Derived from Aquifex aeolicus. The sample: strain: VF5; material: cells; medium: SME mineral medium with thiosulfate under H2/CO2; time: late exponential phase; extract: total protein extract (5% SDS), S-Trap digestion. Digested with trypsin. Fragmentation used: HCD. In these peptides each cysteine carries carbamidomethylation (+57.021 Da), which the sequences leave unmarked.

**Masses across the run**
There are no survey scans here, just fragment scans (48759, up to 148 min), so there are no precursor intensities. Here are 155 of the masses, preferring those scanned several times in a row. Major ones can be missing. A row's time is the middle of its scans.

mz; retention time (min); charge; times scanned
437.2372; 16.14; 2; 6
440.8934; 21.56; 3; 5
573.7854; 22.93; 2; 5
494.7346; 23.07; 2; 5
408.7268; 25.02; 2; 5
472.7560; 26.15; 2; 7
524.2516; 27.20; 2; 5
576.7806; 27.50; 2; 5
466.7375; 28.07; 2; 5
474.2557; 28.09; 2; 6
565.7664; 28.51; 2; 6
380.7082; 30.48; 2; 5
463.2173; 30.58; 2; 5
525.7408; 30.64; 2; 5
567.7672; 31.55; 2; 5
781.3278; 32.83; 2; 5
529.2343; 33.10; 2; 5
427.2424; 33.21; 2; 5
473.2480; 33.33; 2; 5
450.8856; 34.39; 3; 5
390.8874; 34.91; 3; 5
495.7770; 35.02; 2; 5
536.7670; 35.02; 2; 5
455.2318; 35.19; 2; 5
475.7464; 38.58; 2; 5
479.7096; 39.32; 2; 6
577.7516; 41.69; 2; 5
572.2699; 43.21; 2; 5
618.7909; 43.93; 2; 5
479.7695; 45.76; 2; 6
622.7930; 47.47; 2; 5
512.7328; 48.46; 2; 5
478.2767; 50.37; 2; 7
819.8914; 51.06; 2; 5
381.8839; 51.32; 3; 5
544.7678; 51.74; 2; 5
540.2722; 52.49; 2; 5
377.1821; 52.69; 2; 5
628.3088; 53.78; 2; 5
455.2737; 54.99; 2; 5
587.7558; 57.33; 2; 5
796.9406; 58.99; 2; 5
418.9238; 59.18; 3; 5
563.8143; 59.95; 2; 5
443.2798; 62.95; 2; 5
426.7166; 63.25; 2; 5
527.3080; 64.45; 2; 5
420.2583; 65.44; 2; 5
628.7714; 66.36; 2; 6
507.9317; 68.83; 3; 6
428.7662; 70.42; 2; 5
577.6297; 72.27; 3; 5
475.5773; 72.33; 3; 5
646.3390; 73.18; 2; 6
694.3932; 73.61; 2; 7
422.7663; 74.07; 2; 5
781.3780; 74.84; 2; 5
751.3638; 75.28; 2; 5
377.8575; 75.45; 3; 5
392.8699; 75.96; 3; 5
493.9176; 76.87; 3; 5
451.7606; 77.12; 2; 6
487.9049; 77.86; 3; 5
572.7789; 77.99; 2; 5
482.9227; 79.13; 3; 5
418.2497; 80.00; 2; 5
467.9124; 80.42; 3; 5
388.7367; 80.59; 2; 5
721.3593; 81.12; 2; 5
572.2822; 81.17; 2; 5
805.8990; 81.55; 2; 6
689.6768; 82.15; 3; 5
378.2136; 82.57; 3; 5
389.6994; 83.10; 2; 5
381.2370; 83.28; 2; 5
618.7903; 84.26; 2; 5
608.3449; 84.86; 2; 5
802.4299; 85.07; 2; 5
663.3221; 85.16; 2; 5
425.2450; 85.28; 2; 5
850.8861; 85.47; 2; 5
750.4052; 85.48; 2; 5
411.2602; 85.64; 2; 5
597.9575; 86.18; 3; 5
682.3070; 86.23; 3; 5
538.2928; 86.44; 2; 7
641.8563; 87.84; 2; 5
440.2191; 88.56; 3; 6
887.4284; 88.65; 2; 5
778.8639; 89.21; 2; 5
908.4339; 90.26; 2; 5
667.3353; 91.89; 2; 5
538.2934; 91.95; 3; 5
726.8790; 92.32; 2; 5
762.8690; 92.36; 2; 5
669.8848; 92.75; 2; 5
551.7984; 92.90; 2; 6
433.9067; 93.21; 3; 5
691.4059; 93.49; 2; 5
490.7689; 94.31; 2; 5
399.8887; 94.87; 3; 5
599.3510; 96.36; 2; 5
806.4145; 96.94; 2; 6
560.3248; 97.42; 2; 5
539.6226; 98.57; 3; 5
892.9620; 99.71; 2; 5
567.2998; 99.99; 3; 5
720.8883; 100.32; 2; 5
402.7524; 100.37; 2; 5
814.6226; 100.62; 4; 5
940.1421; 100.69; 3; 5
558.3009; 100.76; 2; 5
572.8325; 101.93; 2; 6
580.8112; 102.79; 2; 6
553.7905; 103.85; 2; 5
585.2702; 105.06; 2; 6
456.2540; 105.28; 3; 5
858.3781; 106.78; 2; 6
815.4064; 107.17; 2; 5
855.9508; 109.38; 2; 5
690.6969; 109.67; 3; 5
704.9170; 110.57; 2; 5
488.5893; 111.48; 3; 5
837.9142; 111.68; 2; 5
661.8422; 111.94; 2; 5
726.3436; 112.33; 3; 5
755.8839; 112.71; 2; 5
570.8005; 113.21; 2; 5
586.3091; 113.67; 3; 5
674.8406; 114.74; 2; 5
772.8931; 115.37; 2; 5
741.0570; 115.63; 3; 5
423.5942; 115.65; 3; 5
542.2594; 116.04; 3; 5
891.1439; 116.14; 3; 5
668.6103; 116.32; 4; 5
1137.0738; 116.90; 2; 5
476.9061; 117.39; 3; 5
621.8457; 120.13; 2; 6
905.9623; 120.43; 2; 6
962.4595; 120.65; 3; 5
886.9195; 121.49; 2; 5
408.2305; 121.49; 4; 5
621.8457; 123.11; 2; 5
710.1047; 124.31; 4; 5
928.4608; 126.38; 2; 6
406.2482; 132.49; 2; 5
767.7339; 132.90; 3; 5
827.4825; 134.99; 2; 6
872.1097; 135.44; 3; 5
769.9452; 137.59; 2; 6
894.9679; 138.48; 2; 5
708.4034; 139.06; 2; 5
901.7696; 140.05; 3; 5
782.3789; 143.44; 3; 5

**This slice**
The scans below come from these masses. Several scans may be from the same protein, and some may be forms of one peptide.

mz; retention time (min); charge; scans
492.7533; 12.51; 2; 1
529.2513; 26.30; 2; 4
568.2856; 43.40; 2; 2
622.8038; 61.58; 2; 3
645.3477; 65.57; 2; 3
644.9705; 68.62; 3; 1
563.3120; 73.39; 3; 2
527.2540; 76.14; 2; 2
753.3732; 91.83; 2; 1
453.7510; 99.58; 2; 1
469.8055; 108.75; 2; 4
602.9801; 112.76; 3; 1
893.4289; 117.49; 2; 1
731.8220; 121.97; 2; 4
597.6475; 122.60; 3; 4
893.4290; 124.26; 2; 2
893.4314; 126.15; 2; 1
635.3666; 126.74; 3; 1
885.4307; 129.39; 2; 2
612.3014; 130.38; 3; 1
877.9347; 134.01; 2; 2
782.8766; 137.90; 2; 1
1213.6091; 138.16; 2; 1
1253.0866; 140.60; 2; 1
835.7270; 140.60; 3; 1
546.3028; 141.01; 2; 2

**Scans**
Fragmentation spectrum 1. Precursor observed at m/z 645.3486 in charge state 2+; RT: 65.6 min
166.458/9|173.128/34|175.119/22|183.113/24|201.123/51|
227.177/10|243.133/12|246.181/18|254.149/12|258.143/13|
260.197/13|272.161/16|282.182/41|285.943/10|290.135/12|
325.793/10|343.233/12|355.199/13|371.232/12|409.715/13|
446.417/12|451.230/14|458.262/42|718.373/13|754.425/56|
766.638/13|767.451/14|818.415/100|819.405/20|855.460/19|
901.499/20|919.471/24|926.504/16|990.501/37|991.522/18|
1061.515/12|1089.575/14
Ion assignments:
173.128 → a2
175.119 → y1
183.113 → b2-H2O
201.123 → b2
254.149 → TVA-H2O internal
272.161 → TVA internal
282.182 → b3-H2O
343.233 → a4
371.232 → b4
409.715 → y7 2+
451.230 → y8-H2O 2+
754.425 → y7-CH4SO
818.415 → y7
919.471 → y8
926.504 → y9-CH4SO
990.501 → y9
1089.575 → y10
Candidate sequences:
  VTVATPTLM(ox)NAR, probability 0.90
Source protein: Ribonucleoside-diphosphate reductase subunit alpha (nrdA, O66503)

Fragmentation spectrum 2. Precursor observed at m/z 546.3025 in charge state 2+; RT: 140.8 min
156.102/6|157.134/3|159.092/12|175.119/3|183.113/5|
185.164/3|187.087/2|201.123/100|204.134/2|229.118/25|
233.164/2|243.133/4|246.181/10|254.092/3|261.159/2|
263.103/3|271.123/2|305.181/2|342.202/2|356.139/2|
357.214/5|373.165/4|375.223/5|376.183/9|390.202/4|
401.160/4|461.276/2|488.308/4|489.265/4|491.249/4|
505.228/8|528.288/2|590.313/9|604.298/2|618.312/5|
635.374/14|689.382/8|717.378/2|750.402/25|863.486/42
Ion assignments:
201.123 → a2
229.118 → b2
233.164 → FL-CO internal
243.133 → LE internal
246.181 → y2
261.159 → FL internal
263.103 → DF internal
342.202 → b3
357.214 → y3-H2O
375.223 → y3
376.183 → LDF internal
390.202 → FLE internal
488.308 → y4
505.228 → DFLE internal
604.298 → b5
635.374 → y5
689.382 → a6
717.378 → b6
750.402 → y6
863.486 → y7
Candidate sequences:
  DILDFLEVK, probability 0.99
Source protein: Ribonucleoside-diphosphate reductase subunit alpha (nrdA, O66503)

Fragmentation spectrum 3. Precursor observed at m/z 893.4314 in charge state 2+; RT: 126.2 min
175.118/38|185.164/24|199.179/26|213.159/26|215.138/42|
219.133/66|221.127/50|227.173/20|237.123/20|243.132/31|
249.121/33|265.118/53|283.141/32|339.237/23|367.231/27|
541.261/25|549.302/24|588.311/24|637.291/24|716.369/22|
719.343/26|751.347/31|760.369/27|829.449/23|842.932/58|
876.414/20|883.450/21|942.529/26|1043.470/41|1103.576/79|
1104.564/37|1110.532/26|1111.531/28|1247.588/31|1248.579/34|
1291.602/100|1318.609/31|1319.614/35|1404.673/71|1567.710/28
Ion assignments:
175.118 → y1
199.179 → a2
227.173 → b2
719.343 → y6
Candidate sequences:
  LINDTM(ox)TYVDQLGMR, probability 0.60
Source protein: Ribonucleoside-diphosphate reductase subunit alpha (nrdA, O66503), if the peptide is right

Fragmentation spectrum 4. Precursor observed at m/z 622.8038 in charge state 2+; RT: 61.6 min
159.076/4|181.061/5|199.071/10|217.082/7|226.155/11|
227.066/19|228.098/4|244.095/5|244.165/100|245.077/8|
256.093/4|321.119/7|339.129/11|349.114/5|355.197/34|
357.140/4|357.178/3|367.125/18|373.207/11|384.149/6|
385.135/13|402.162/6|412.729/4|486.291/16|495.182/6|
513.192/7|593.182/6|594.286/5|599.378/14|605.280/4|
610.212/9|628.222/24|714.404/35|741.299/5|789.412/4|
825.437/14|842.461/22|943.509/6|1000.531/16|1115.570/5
Ion assignments:
159.076 → GT internal
217.082 → a2
226.155 → y2-H2O
227.066 → b2-H2O
244.165 → y2
245.077 → b2
355.197 → y3-H2O
357.178 → QDI internal
373.207 → y3
385.135 → b4-H2O
402.162 → DGTQ internal
412.729 → y7-H2O 2+
486.291 → y4
513.192 → b5-H2O
599.378 → y5
628.222 → b6-H2O
714.404 → y6
741.299 → b7-H2O
825.437 → y7-NH3
842.461 → y7
943.509 → y8
1000.531 → y9
Candidate sequences:
  EDGTQDILEPK, probability 0.99
Source protein: Ribonucleoside-diphosphate reductase subunit alpha (nrdA, O66503)

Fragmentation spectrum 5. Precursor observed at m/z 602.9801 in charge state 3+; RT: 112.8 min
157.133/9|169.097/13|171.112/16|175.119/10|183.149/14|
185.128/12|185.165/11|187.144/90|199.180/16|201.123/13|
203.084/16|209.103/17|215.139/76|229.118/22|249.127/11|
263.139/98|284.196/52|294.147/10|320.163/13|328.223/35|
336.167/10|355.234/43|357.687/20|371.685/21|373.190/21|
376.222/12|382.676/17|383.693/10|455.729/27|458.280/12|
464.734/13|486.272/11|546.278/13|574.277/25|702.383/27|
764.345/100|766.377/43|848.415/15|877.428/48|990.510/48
Ion assignments:
209.103 → b2
294.147 → y2
336.167 → b6 2+
371.685 → b7 2+
383.693 → y6 2+
455.729 → b9-H2O 2+
464.734 → b9 2+
546.278 → a5
574.277 → b5
702.383 → y6-CH4SO
766.377 → y6
Candidate sequences:
  AHDIHPAVSIPDLFM(ox)K, probability 0.90
Source protein: Ribonucleoside-diphosphate reductase subunit alpha (nrdA, O66503)

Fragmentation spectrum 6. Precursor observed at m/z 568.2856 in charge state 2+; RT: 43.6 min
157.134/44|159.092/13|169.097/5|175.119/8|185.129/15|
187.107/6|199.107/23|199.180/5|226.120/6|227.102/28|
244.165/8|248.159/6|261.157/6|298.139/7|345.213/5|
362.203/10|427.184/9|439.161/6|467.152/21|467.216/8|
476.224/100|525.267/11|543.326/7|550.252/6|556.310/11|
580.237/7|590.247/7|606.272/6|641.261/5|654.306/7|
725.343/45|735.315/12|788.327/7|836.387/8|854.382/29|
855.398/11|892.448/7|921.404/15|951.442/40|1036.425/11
Ion assignments:
157.134 → a2
185.129 → b2
199.107 → PE-CO internal
227.102 → PE internal
261.157 → y2
298.139 → PEA internal
362.203 → y3
427.184 → PEAE internal
467.216 → y8-H2O 2+
476.224 → y8 2+
525.267 → y4
590.247 → PEAEY internal
654.306 → y5
725.343 → y6
836.387 → y7-H2O
854.382 → y7
951.442 → y8
Candidate sequences:
  AIPEAEYTNK, probability 0.99
Source protein: Ribonucleoside-diphosphate reductase subunit alpha (nrdA, O66503)

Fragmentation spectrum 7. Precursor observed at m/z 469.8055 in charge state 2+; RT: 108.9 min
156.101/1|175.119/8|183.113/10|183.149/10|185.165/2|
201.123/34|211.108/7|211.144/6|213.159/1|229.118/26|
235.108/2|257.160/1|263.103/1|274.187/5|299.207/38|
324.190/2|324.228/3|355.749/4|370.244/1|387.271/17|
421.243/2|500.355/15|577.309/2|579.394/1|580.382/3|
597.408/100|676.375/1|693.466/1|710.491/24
Ion assignments:
175.119 → y1
183.149 → LP-CO internal
185.165 → VL-CO internal
201.123 → a2
211.108 → b2-H2O
211.144 → LP internal
213.159 → VL internal
229.118 → b2
257.160 → y2-NH3
274.187 → y2
299.207 → y5 2+
324.190 → b3-H2O
324.228 → LPL internal
355.749 → y6 2+
370.244 → y3-NH3
387.271 → y3
421.243 → b4-H2O
500.355 → y4
580.382 → y5-NH3
597.408 → y5
693.466 → y6-NH3
710.491 → y6
Candidate sequences:
  EVLPLLVR, probability 0.99
Source protein: Ribonucleoside-diphosphate reductase subunit alpha (nrdA, O66503)

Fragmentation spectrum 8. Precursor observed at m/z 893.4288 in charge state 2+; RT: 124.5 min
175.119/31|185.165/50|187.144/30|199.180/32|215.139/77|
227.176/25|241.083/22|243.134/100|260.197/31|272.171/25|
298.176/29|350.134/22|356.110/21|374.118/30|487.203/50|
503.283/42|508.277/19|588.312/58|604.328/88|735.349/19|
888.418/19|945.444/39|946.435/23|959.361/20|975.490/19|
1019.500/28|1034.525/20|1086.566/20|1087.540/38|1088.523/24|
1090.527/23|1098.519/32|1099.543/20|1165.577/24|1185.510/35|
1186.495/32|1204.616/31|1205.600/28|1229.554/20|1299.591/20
Ion assignments:
175.119 → y1
199.180 → a2
227.176 → b2
735.349 → y6
1034.525 → y9-CH4SO
1098.519 → y9
1229.554 → y10
Candidate sequences:
  LINDTMTYVDQLGM(ox)R, probability 0.85
Source protein: Ribonucleoside-diphosphate reductase subunit alpha (nrdA, O66503)

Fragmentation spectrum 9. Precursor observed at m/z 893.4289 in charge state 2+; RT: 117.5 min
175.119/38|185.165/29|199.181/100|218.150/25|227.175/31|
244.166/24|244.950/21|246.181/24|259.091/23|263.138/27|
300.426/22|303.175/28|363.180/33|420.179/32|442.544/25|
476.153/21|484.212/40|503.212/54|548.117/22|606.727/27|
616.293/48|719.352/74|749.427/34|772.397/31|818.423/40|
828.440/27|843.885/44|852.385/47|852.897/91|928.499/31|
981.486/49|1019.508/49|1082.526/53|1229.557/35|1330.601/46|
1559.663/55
The same precursor as scan 8, but 7 min earlier. A modification may sit on another residue here, which would move the fragments between the two sites. Recurring here: that scan's b2, y1 and y10.
Ion assignments:
175.119 → y1
199.181 → a2
227.175 → b2
363.180 → y3
719.352 → y6
818.423 → y7
981.486 → y8
1082.526 → y9
1229.557 → y10
1330.601 → y11
1559.663 → y13
Candidate sequences:
  LINDTM(ox)TYVDQLGMR, probability 0.99
Source protein: Ribonucleoside-diphosphate reductase subunit alpha (nrdA, O66503)

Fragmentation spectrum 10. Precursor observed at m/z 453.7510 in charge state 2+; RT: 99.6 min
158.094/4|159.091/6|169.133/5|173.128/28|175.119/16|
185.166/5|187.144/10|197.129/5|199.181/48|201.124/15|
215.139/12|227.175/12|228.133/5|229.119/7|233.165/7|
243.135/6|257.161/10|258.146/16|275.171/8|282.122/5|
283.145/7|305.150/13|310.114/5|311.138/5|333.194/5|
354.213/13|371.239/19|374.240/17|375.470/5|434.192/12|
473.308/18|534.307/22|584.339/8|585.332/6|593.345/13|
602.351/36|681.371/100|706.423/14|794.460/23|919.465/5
Ion assignments: none made
Candidate sequences: none found

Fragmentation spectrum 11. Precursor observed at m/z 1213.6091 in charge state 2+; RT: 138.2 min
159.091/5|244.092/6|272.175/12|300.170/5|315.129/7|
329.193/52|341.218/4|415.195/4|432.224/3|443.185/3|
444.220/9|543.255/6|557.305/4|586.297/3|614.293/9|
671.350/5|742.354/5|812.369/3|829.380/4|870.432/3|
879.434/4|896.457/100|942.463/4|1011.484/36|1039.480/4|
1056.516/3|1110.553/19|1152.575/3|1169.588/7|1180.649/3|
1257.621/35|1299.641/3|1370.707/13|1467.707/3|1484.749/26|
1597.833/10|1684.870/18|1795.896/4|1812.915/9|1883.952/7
Ion assignments:
159.091 → immonium W
244.092 → DQ internal
272.175 → y2
300.170 → b2
315.129 → DQA internal
329.193 → y3
341.218 → LNL internal
415.195 → b3
443.185 → DQAQ internal
444.220 → y4
543.255 → b4
557.305 → y5
586.297 → a5
614.293 → b5
671.350 → y6
742.354 → b6
829.380 → b7
879.434 → y8-NH3
896.457 → y8
942.463 → b8
1011.484 → y9
1039.480 → b9-NH3
1056.516 → b9
1110.553 → y10
1152.575 → b10-NH3
1169.588 → b10
1257.621 → y11
1299.641 → b11-NH3
1370.707 → y12
1467.707 → y13-NH3
1484.749 → y13
1597.833 → y14
1684.870 → y15
1795.896 → y16-NH3
1812.915 → y16
1883.952 → y17
Candidate sequences:
  WIDQAQSLNLFVDPQNIDGPR, probability 0.99
Source protein: Ribonucleoside-diphosphate reductase subunit alpha (nrdA, O66503)

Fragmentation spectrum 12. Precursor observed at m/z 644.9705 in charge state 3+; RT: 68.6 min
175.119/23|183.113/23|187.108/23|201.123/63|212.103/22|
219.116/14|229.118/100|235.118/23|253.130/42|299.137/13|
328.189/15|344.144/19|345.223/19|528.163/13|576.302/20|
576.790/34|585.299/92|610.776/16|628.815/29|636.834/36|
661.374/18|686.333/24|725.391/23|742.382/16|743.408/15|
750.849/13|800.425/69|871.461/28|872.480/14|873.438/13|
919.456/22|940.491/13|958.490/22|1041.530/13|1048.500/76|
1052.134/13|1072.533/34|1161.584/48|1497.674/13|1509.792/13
Ion assignments: none made
Candidate sequences: no peptide assigned

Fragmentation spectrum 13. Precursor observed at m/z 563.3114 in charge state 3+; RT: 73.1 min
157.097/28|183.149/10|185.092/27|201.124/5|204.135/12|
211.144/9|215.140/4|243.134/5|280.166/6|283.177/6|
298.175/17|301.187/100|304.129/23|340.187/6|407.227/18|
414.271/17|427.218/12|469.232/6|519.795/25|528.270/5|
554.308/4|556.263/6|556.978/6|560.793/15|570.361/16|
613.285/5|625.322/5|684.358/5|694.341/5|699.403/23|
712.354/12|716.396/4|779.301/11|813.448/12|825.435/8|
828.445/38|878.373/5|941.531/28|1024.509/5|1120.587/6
Ion assignments:
201.124 → a2
340.187 → b3-NH3
556.978 → precursor-H2O 3+
560.793 → y10 2+
1120.587 → y10
Candidate sequences:
  EVKPLPGSHYYVGIK as its M+1 isotope, probability 0.45
Source protein: Ribonucleoside-diphosphate reductase subunit alpha (nrdA, O66503), if the peptide is right

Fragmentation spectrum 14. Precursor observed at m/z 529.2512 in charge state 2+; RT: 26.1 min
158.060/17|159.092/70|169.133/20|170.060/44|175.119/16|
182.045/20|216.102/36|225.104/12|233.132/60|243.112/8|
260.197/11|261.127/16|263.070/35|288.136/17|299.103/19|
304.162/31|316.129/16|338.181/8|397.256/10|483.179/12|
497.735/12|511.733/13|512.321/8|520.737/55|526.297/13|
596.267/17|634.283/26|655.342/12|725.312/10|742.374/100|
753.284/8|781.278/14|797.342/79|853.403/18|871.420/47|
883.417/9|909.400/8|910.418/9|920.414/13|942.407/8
Ion assignments:
159.092 → immonium W
260.197 → y2
288.136 → a2
316.129 → b2
397.256 → y3
520.737 → precursor-NH3 2+
526.297 → y4
655.342 → y5
742.374 → y6
853.403 → y7-H2O
871.420 → y7
Candidate sequences:
  WESEEHLK, probability 0.99
Source protein: Ribonucleoside-diphosphate reductase subunit alpha (nrdA, O66503)

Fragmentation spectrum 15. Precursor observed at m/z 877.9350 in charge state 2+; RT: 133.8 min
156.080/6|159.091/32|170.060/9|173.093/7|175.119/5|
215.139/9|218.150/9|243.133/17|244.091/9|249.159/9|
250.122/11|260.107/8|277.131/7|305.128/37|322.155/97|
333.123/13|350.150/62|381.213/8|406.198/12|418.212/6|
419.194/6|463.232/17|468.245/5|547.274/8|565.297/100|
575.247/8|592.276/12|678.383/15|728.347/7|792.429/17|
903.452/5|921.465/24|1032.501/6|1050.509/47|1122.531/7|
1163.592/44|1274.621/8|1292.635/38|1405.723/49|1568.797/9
Ion assignments:
159.091 → immonium W
215.139 → LE-CO internal
218.150 → y2
243.133 → LE internal
244.091 → EN internal
322.155 → a2
350.150 → b2
381.213 → y3
406.198 → YLE internal
419.194 → PSYA internal
463.232 → b3
468.245 → y4
565.297 → y5
592.276 → b4
678.383 → y6
792.429 → y7
903.452 → y8-H2O
921.465 → y8
1032.501 → y9-H2O
1050.509 → y9
1163.592 → y10
1274.621 → y11-H2O
1292.635 → y11
1405.723 → y12
Candidate sequences:
  WYLELEENLPSYAK, probability 0.99
Source protein: Ribonucleoside-diphosphate reductase subunit alpha (nrdA, O66503)

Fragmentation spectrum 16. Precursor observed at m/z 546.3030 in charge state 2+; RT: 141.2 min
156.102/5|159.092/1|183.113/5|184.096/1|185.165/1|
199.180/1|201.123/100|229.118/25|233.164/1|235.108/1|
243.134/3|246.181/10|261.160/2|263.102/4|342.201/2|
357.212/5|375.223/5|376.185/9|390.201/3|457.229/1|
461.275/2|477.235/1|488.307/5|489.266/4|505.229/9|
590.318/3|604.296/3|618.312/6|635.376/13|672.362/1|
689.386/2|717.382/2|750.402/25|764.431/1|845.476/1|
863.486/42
Same precursor as scan 2 and at about the same time. Shared peaks include that scan's b5, b6, y2, y3, y4, y5, y6 and y7.
Ion assignments:
201.123 → a2
229.118 → b2
233.164 → FL-CO internal
235.108 → DF-CO internal
243.134 → LE internal
246.181 → y2
261.160 → FL internal
263.102 → DF internal
342.201 → b3
357.212 → y3-H2O
375.223 → y3
376.185 → LDF internal
390.201 → FLE internal
457.229 → b4
488.307 → y4
489.266 → ILDF internal
505.229 → DFLE internal
604.296 → b5
635.376 → y5
689.386 → a6
717.382 → b6
750.402 → y6
845.476 → y7-H2O
863.486 → y7
Candidate sequences:
  DILDFLEVK, probability 0.99
Source protein: Ribonucleoside-diphosphate reductase subunit alpha (nrdA, O66503)

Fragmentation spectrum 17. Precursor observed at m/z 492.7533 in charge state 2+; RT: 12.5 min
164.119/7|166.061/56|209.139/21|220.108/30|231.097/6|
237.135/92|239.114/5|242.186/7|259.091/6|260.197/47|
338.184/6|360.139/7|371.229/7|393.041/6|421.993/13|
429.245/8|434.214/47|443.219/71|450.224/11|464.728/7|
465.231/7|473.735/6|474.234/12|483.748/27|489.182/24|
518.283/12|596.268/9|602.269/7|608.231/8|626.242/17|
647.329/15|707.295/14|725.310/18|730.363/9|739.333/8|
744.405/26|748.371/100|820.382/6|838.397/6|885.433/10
Ion assignments:
209.139 → a2
231.097 → TE internal
237.135 → b2
239.114 → HT internal
242.186 → y2-H2O
259.091 → EE internal
260.197 → y2
338.184 → b3
360.139 → TEE internal
371.229 → y3-H2O
434.214 → y7-H2O 2+
443.219 → y7 2+
483.748 → precursor-H2O 2+
489.182 → TEEE internal
518.283 → y4
596.268 → b5
647.329 → y5
707.295 → b6-H2O
725.310 → b6
730.363 → y6-H2O
748.371 → y6
820.382 → b7-H2O
838.397 → b7
885.433 → y7
Candidate sequences:
  VHTEEEIK, probability 0.99
Source protein: Ribonucleoside-diphosphate reductase subunit alpha (nrdA, O66503)

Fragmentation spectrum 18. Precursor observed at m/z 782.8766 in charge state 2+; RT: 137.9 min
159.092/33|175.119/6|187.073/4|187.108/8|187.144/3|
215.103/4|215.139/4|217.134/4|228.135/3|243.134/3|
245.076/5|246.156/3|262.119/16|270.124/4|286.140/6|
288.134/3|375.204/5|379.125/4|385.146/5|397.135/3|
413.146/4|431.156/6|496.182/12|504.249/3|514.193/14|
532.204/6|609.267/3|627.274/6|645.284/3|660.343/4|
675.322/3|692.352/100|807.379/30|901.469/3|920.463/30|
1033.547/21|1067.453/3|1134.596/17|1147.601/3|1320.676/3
Ion assignments:
159.092 → immonium W
175.119 → y1
187.144 → TL-CO internal
215.139 → TL internal
245.076 → b2
246.156 → y2
270.124 → WT-H2O internal
288.134 → WT internal
413.146 → b3-H2O
431.156 → b3
514.193 → b4-H2O
532.204 → b4
627.274 → b5-H2O
645.284 → b5
675.322 → y5-NH3
692.352 → y5
807.379 → y6
920.463 → y7
1033.547 → y8
1134.596 → y9
1320.676 → y10
Candidate sequences:
  EDWTLIDPYWAR, probability 0.99
Source protein: Ribonucleoside-diphosphate reductase subunit alpha (nrdA, O66503)

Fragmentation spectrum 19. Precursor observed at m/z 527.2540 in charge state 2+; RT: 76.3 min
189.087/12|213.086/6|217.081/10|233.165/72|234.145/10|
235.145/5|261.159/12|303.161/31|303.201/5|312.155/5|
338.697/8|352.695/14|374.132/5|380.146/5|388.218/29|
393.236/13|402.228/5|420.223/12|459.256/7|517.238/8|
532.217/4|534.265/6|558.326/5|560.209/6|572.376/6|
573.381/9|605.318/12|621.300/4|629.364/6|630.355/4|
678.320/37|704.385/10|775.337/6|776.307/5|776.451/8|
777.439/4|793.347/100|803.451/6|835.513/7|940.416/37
Ion assignments:
233.165 → a2
234.145 → y2
261.159 → b2
374.132 → DGSN internal
420.223 → y3
517.238 → y4-NH3
534.265 → y4
621.300 → y5
678.320 → y6
775.337 → y7-H2O
793.347 → y7
940.416 → y8
Candidate sequences:
  LFDGSNWSK, probability 0.99
Source protein: Ribonucleoside-diphosphate reductase subunit alpha (nrdA, O66503)
Probably co-isolated: RVHPDVVFAVAPGSK/3 at m/z 526.96, with y4 388.218, b3 393.236, y5 459.256, y6 558.326, b5 605.318, y7 629.364, b6 704.385, b7 803.451

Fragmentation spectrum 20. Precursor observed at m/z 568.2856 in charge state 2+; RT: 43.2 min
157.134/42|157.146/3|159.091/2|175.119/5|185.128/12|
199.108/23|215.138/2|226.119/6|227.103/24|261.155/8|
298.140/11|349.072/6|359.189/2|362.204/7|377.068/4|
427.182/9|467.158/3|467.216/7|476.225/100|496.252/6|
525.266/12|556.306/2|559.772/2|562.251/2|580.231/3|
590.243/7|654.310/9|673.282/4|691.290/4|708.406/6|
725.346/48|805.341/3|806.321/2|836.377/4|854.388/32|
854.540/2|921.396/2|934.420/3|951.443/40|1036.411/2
Same precursor as scan 6 and at about the same time. Recurring here: scan 6's y2, y3, y4, y5, y6, y7, y8 and y8 2+.
Ion assignments:
157.134 → a2
185.128 → b2
199.108 → PE-CO internal
227.103 → PE internal
261.155 → y2
298.140 → PEA internal
362.204 → y3
427.182 → PEAE internal
467.216 → y8-H2O 2+
476.225 → y8 2+
525.266 → y4
559.772 → precursor-NH3 2+
590.243 → PEAEY internal
654.310 → y5
691.290 → PEAEYT internal
725.346 → y6
836.377 → y7-H2O
854.388 → y7
934.420 → y8-NH3
951.443 → y8
Candidate sequences:
  AIPEAEYTNK, probability 0.99
Source protein: Ribonucleoside-diphosphate reductase subunit alpha (nrdA, O66503)

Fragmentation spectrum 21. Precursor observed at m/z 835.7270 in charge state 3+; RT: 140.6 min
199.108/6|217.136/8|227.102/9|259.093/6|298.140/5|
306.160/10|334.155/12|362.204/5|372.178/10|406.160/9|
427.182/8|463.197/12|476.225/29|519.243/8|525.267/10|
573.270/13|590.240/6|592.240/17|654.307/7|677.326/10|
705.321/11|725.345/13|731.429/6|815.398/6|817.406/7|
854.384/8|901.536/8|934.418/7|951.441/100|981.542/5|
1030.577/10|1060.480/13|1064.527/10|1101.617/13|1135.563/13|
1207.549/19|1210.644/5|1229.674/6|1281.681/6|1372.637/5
Against scan 6, this peptide measures about 1369.60 Da heavier. Shared peaks include scan 6's y3, y4, y5, y6, y7, y8 and y8 2+.
Ion assignments:
199.108 → PE-CO internal
217.136 → a2
227.102 → PE internal
298.140 → PEA internal
362.204 → y3
427.182 → PEAE internal
476.225 → y8 2+
525.267 → y4
573.270 → b5
654.307 → y5
725.345 → y6
815.398 → b7
854.384 → y7
934.418 → y8-NH3
951.441 → y8
1060.480 → b9
1064.527 → y9
1135.563 → y10
1207.549 → b10
Candidate sequences:
  MLDNVIEMNFYAIPEAEYTNK, probability 0.99
Source protein: Ribonucleoside-diphosphate reductase subunit alpha (nrdA, O66503)
Probably co-isolated: LDLTQAEAVAELISAK/2 at m/z 836.47, with y7 731.429, y9 901.536, y10 1030.577, y11 1101.617, y12 1229.674

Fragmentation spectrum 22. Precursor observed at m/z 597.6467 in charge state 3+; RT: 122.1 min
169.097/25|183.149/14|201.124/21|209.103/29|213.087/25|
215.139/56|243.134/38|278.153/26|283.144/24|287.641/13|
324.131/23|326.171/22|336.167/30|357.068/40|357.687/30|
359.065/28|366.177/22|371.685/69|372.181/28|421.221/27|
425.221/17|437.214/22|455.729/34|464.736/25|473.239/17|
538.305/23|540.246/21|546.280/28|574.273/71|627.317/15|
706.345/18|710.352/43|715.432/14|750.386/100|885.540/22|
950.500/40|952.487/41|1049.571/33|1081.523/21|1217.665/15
Compared with scan 5, the neutral mass is about 16.00 Da lighter. Recurring here: scan 5's b2, b5, b6 2+, b7 2+ and b9 2+. Moved by the same mass: that scan's y2 to 278.153, y6 to 750.386.
Ion assignments:
169.097 → PA internal
201.124 → SI internal
209.103 → b2
213.087 → PD internal
278.153 → y2
287.641 → b5 2+
324.131 → b3
326.171 → IPD internal
336.167 → b6 2+
366.177 → HDI internal
371.685 → b7 2+
421.221 → b8 2+
425.221 → y3
437.214 → b4
455.729 → b9-H2O 2+
464.736 → b9 2+
473.239 → PDLF internal
538.305 → y4
546.280 → a5
574.273 → b5
627.317 → b12 2+
750.386 → y6
950.500 → y8
1049.571 → y9
1217.665 → y11
Candidate sequences:
  AHDIHPAVSIPDLFMK, probability 0.99
Source protein: Ribonucleoside-diphosphate reductase subunit alpha (nrdA, O66503)
Probably co-isolated: LEELGIMFDK/2 at m/z 597.81, with b2 243.134, y4 540.246, y6 710.352, y8 952.487, y9 1081.523

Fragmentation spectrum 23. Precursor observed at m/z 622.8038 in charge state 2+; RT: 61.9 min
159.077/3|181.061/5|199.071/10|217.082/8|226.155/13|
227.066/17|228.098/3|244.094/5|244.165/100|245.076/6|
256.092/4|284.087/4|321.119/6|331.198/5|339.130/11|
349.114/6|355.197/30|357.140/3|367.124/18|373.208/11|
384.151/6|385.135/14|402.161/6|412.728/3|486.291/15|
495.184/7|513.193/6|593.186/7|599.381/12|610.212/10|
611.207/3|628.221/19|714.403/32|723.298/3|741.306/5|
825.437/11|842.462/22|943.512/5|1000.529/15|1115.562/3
Same precursor as scan 4 and at about the same time. Recurring here: that scan's y2, y3, y4, y5, y6, y7, y8 and y9.
Ion assignments:
159.077 → GT internal
217.082 → a2
226.155 → y2-H2O
227.066 → b2-H2O
244.094 → QD internal
244.165 → y2
245.076 → b2
284.087 → b3-H2O
355.197 → y3-H2O
373.208 → y3
385.135 → b4-H2O
402.161 → DGTQ internal
412.728 → y7-H2O 2+
486.291 → y4
513.193 → b5-H2O
599.381 → y5
628.221 → b6-H2O
714.403 → y6
741.306 → b7-H2O
825.437 → y7-NH3
842.462 → y7
943.512 → y8
1000.529 → y9
1115.562 → y10
Candidate sequences:
  EDGTQDILEPK, probability 0.99
Source protein: Ribonucleoside-diphosphate reductase subunit alpha (nrdA, O66503)

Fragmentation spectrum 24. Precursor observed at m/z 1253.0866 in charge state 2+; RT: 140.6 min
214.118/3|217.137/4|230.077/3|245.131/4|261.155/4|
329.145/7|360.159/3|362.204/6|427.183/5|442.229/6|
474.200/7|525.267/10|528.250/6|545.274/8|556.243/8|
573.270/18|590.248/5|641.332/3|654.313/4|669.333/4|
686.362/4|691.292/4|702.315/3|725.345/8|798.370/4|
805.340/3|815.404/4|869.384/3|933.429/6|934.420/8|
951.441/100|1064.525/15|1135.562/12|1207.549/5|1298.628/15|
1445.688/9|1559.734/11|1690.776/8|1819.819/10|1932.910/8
Same neutral mass as scan 21, in a different charge state and at about the same time. Recurring here: scan 21's b10, y3, y4, y5, y6, y8, y9 and y10.
Ion assignments:
214.118 → NV internal
217.137 → a2
230.077 → DN internal
245.131 → b2
261.155 → y2
329.145 → DNV internal
360.159 → b3
362.204 → y3
427.183 → PEAE internal
442.229 → LDNV internal
474.200 → b4
525.267 → y4
545.274 → a5
556.243 → b5-NH3
573.270 → b5
590.248 → PEAEY internal
654.313 → y5
669.333 → b6-NH3
691.292 → PEAEYT internal
725.345 → y6
798.370 → b7-NH3
815.404 → b7
933.429 → y8-H2O
934.420 → y8-NH3
951.441 → y8
1064.525 → y9
1135.562 → y10
1207.549 → b10
1298.628 → y11
1445.688 → y12
1559.734 → y13
1690.776 → y14
1819.819 → y15
1932.910 → y16
Candidate sequences:
  MLDNVIEMNFYAIPEAEYTNK, probability 0.99
Source protein: Ribonucleoside-diphosphate reductase subunit alpha (nrdA, O66503)

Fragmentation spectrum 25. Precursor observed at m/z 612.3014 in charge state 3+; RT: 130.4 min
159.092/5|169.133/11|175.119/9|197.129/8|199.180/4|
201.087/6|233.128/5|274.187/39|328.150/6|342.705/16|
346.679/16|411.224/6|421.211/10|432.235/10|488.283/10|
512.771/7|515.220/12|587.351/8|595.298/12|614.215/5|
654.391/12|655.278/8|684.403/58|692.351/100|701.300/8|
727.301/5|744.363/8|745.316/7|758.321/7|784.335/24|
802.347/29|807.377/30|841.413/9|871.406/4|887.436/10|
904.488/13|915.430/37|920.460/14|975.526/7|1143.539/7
Relative to scan 18, this peptide measures about 270.14 Da heavier. Shared peaks include that scan's y1, y5, y6 and y7. Shifted by that mass: scan 18's b2 to 515.220 (b4 here), b3 to 701.300 (b5 here), b4 to 802.347 (b6 here), b5 to 915.430 (b7 here).
Ion assignments:
159.092 → immonium W
175.119 → y1
346.679 → y5 2+
432.235 → y3
515.220 → b4
595.298 → y4
692.351 → y5
701.300 → b5
784.335 → b6-H2O
802.347 → b6
807.377 → y6
887.436 → a7
915.430 → b7
920.460 → y7
1143.539 → b9
Candidate sequences:
  NREDWTLIDPYWAR, probability 0.99
Source protein: Ribonucleoside-diphosphate reductase subunit alpha (nrdA, O66503)

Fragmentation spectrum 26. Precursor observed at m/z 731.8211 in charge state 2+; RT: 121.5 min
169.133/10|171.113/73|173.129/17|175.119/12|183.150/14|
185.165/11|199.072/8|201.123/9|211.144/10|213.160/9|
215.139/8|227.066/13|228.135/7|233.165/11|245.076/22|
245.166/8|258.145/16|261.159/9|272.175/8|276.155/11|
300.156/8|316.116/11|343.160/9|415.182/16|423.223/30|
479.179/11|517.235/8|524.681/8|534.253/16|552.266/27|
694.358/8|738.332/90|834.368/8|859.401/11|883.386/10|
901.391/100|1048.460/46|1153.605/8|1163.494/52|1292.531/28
Ion assignments:
171.113 → b2
227.066 → ED-H2O internal
245.076 → ED internal
258.145 → y2-H2O
276.155 → y2
300.156 → b3
316.116 → GEE internal
415.182 → b4
423.223 → y3
479.179 → YGEE internal
534.253 → y4-H2O
552.266 → y4
738.332 → y6
883.386 → y7-H2O
901.391 → y7
1048.460 → y8
1163.494 → y9
1292.531 → y10
Candidate sequences:
  GLEDFYGEEFEK, probability 0.99
Source protein: Ribonucleoside-diphosphate reductase subunit alpha (nrdA, O66503)

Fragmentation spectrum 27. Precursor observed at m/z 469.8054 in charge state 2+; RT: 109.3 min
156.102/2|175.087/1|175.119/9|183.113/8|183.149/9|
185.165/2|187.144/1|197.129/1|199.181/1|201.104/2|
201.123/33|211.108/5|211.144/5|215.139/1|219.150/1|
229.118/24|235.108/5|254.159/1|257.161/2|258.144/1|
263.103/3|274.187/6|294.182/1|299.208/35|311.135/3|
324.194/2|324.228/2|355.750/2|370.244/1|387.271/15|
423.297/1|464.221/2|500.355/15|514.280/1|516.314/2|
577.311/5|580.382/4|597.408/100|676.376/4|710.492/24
The same precursor as scan 7 and at about the same time. Recurring here: that scan's y1, y2, y3, y4, y5, y5 2+, y6 and y6 2+.
Ion assignments:
175.119 → y1
183.149 → LP-CO internal
201.123 → a2
211.108 → b2-H2O
211.144 → LP internal
229.118 → b2
257.161 → y2-NH3
274.187 → y2
299.208 → y5 2+
324.194 → b3-H2O
324.228 → LPL internal
355.750 → y6 2+
370.244 → y3-NH3
387.271 → y3
423.297 → VLPL internal
500.355 → y4
580.382 → y5-NH3
597.408 → y5
710.492 → y6
Candidate sequences:
  EVLPLLVR, probability 0.99
Source protein: Ribonucleoside-diphosphate reductase subunit alpha (nrdA, O66503)

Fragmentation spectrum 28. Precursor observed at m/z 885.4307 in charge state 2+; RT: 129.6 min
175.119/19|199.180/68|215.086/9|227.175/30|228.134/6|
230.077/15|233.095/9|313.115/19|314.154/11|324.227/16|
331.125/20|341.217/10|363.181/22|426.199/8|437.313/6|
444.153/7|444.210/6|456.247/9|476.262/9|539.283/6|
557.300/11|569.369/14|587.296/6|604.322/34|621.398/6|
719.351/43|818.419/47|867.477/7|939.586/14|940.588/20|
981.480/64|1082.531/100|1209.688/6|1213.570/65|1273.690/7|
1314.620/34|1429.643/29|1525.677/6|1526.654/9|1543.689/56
Compared with scan 8, this peptide measures about 16.00 Da lighter. The peaks in common include that scan's b2 and y1. Moved by the same mass: scan 8's y6 to 719.351, y9 to 1082.531, y10 to 1213.570.
Ion assignments:
175.119 → y1
199.180 → a2
215.086 → TM-H2O internal
227.175 → b2
228.134 → IN internal
230.077 → ND internal
233.095 → TM internal
313.115 → NDT-H2O internal
331.125 → NDT internal
341.217 → b3
363.181 → y3
444.210 → INDT internal
456.247 → b4
476.262 → y4
539.283 → b5-H2O
587.296 → y5-NH3
604.322 → y5
719.351 → y6
818.419 → y7
981.480 → y8
1082.531 → y9
1213.570 → y10
1314.620 → y11
1429.643 → y12
1525.677 → y13-H2O
1526.654 → y13-NH3
1543.689 → y13
Candidate sequences:
  LINDTMTYVDQLGMR, probability 0.99
Source protein: Ribonucleoside-diphosphate reductase subunit alpha (nrdA, O66503)

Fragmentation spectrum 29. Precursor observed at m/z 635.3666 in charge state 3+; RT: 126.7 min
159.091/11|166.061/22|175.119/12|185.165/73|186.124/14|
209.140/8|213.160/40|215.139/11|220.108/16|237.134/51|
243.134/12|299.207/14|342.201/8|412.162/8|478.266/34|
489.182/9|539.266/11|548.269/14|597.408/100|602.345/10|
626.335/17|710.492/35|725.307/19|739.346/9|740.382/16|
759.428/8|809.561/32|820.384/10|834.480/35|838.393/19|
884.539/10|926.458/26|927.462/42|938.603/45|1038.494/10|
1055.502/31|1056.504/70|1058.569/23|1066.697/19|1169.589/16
Compared with scan 17, the neutral mass is about 919.59 Da heavier. The peaks in common include scan 17's b2, b6 and b7.
Ion assignments:
175.119 → y1
185.165 → VL-CO internal
209.140 → a2
213.160 → VL internal
215.139 → EI-CO internal
237.134 → b2
243.134 → EI internal
299.207 → y5 2+
342.201 → EVL internal
489.182 → TEEE internal
539.266 → b9-H2O 2+
548.269 → b9 2+
597.408 → y5
602.345 → y15 3+
710.492 → y6
725.307 → b6
809.561 → y7
820.384 → b7-H2O
834.480 → y14 2+
838.393 → b7
938.603 → y8
1066.697 → y9
Candidate sequences:
  VHTEEEIKEVLPLLVR, probability 0.99
Source protein: Ribonucleoside-diphosphate reductase subunit alpha (nrdA, O66503)

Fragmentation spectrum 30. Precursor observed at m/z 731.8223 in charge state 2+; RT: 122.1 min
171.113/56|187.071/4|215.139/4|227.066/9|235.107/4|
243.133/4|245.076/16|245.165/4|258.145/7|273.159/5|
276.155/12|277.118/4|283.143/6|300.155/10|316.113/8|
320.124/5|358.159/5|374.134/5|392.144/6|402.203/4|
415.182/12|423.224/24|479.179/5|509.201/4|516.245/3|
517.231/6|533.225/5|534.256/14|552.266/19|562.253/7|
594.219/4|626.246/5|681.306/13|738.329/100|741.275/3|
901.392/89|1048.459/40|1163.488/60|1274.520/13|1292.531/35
The same precursor as scan 26. Recurring here: scan 26's y2, y3, y4, y6, y7, y8, y9 and y10.
Ion assignments:
171.113 → b2
187.071 → GE internal
215.139 → LE-CO internal
227.066 → ED-H2O internal
243.133 → LE internal
245.076 → ED internal
258.145 → y2-H2O
276.155 → y2
277.118 → EF internal
300.155 → b3
316.113 → GEE internal
358.159 → LED internal
374.134 → EDF-H2O internal
392.144 → EDF internal
415.182 → b4
423.224 → y3
479.179 → YGEE internal
534.256 → y4-H2O
552.266 → y4
562.253 → b5
681.306 → y5
738.329 → y6
901.392 → y7
1048.459 → y8
1163.488 → y9
1274.520 → y10-H2O
1292.531 → y10
Candidate sequences:
  GLEDFYGEEFEK, probability 0.99
Source protein: Ribonucleoside-diphosphate reductase subunit alpha (nrdA, O66503)

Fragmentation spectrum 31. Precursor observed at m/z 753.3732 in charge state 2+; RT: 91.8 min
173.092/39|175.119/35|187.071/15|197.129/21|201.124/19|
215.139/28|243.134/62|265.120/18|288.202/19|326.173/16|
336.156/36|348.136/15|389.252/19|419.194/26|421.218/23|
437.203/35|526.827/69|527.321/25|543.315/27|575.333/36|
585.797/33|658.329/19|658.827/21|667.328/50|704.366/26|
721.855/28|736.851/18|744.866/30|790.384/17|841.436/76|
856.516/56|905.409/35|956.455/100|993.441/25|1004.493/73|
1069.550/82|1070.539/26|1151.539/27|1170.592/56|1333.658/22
Ion assignments:
173.092 → b2
175.119 → y1
197.129 → TI-H2O internal
215.139 → TI internal
265.120 → YT internal
288.202 → y2
336.156 → b3
389.252 → y3
419.194 → b4-H2O
421.218 → y6 2+
437.203 → b4
575.333 → y4
585.797 → y9 2+
658.329 → y10-H2O 2+
658.827 → y10-NH3 2+
667.328 → y10 2+
704.366 → y5
744.866 → precursor-NH3 2+
841.436 → y6
956.455 → y7
1069.550 → y8
1170.592 → y9
1333.658 → y10
Candidate sequences:
  TAYTIDHEWTIR, probability 0.99
Source protein: Ribonucleoside-diphosphate reductase subunit alpha (nrdA, O66503)

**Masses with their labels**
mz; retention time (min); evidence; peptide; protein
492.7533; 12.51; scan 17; VHTEEEIK; nrdA
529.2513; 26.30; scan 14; WESEEHLK; nrdA
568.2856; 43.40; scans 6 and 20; AIPEAEYTNK; nrdA
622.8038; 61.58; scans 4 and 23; EDGTQDILEPK; nrdA
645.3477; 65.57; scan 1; VTVATPTLM(ox)NAR; nrdA
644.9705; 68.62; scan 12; unknown; -
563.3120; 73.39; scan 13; EVKPLPGSHYYVGIK as its M+1 isotope (only a guess); nrdA, if the peptide is right
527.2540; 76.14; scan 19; LFDGSNWSK; nrdA
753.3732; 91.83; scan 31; TAYTIDHEWTIR; nrdA
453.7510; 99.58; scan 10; unknown; -
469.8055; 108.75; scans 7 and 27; EVLPLLVR; nrdA
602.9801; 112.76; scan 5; AHDIHPAVSIPDLFM(ox)K; nrdA
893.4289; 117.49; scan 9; LINDTM(ox)TYVDQLGMR; nrdA
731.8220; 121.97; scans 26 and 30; GLEDFYGEEFEK; nrdA
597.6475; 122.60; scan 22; AHDIHPAVSIPDLFMK; nrdA
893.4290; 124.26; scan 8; LINDTMTYVDQLGM(ox)R; nrdA
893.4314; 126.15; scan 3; LINDTM(ox)TYVDQLGMR (uncertain); nrdA, if the peptide is right
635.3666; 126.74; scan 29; VHTEEEIKEVLPLLVR; nrdA
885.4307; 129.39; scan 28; LINDTMTYVDQLGMR; nrdA
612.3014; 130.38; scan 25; NREDWTLIDPYWAR; nrdA
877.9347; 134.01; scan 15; WYLELEENLPSYAK; nrdA
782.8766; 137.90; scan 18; EDWTLIDPYWAR; nrdA
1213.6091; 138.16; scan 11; WIDQAQSLNLFVDPQNIDGPR; nrdA
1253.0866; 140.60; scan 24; MLDNVIEMNFYAIPEAEYTNK; nrdA
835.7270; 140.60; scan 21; MLDNVIEMNFYAIPEAEYTNK; nrdA
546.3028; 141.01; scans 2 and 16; DILDFLEVK; nrdA

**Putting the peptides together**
- Scans 1, 2, 4, 5, 6, 7, 8, 9, 11, 14, 15, 16, 17, 18, 19, 20, 21, 22, 23, 24, 25, 26, 27, 28, 29, 30 and 31: 18 peptides of Ribonucleoside-diphosphate reductase subunit alpha (nrdA, O66503). These scans cover residues 215-226, 294-308, 322-330, 340-355, 359-372, 401-437, 531-567, 590-597, 626-634, 727-738 and 746-766 of its 801 residues. Scans 3 and 13 may belong here too.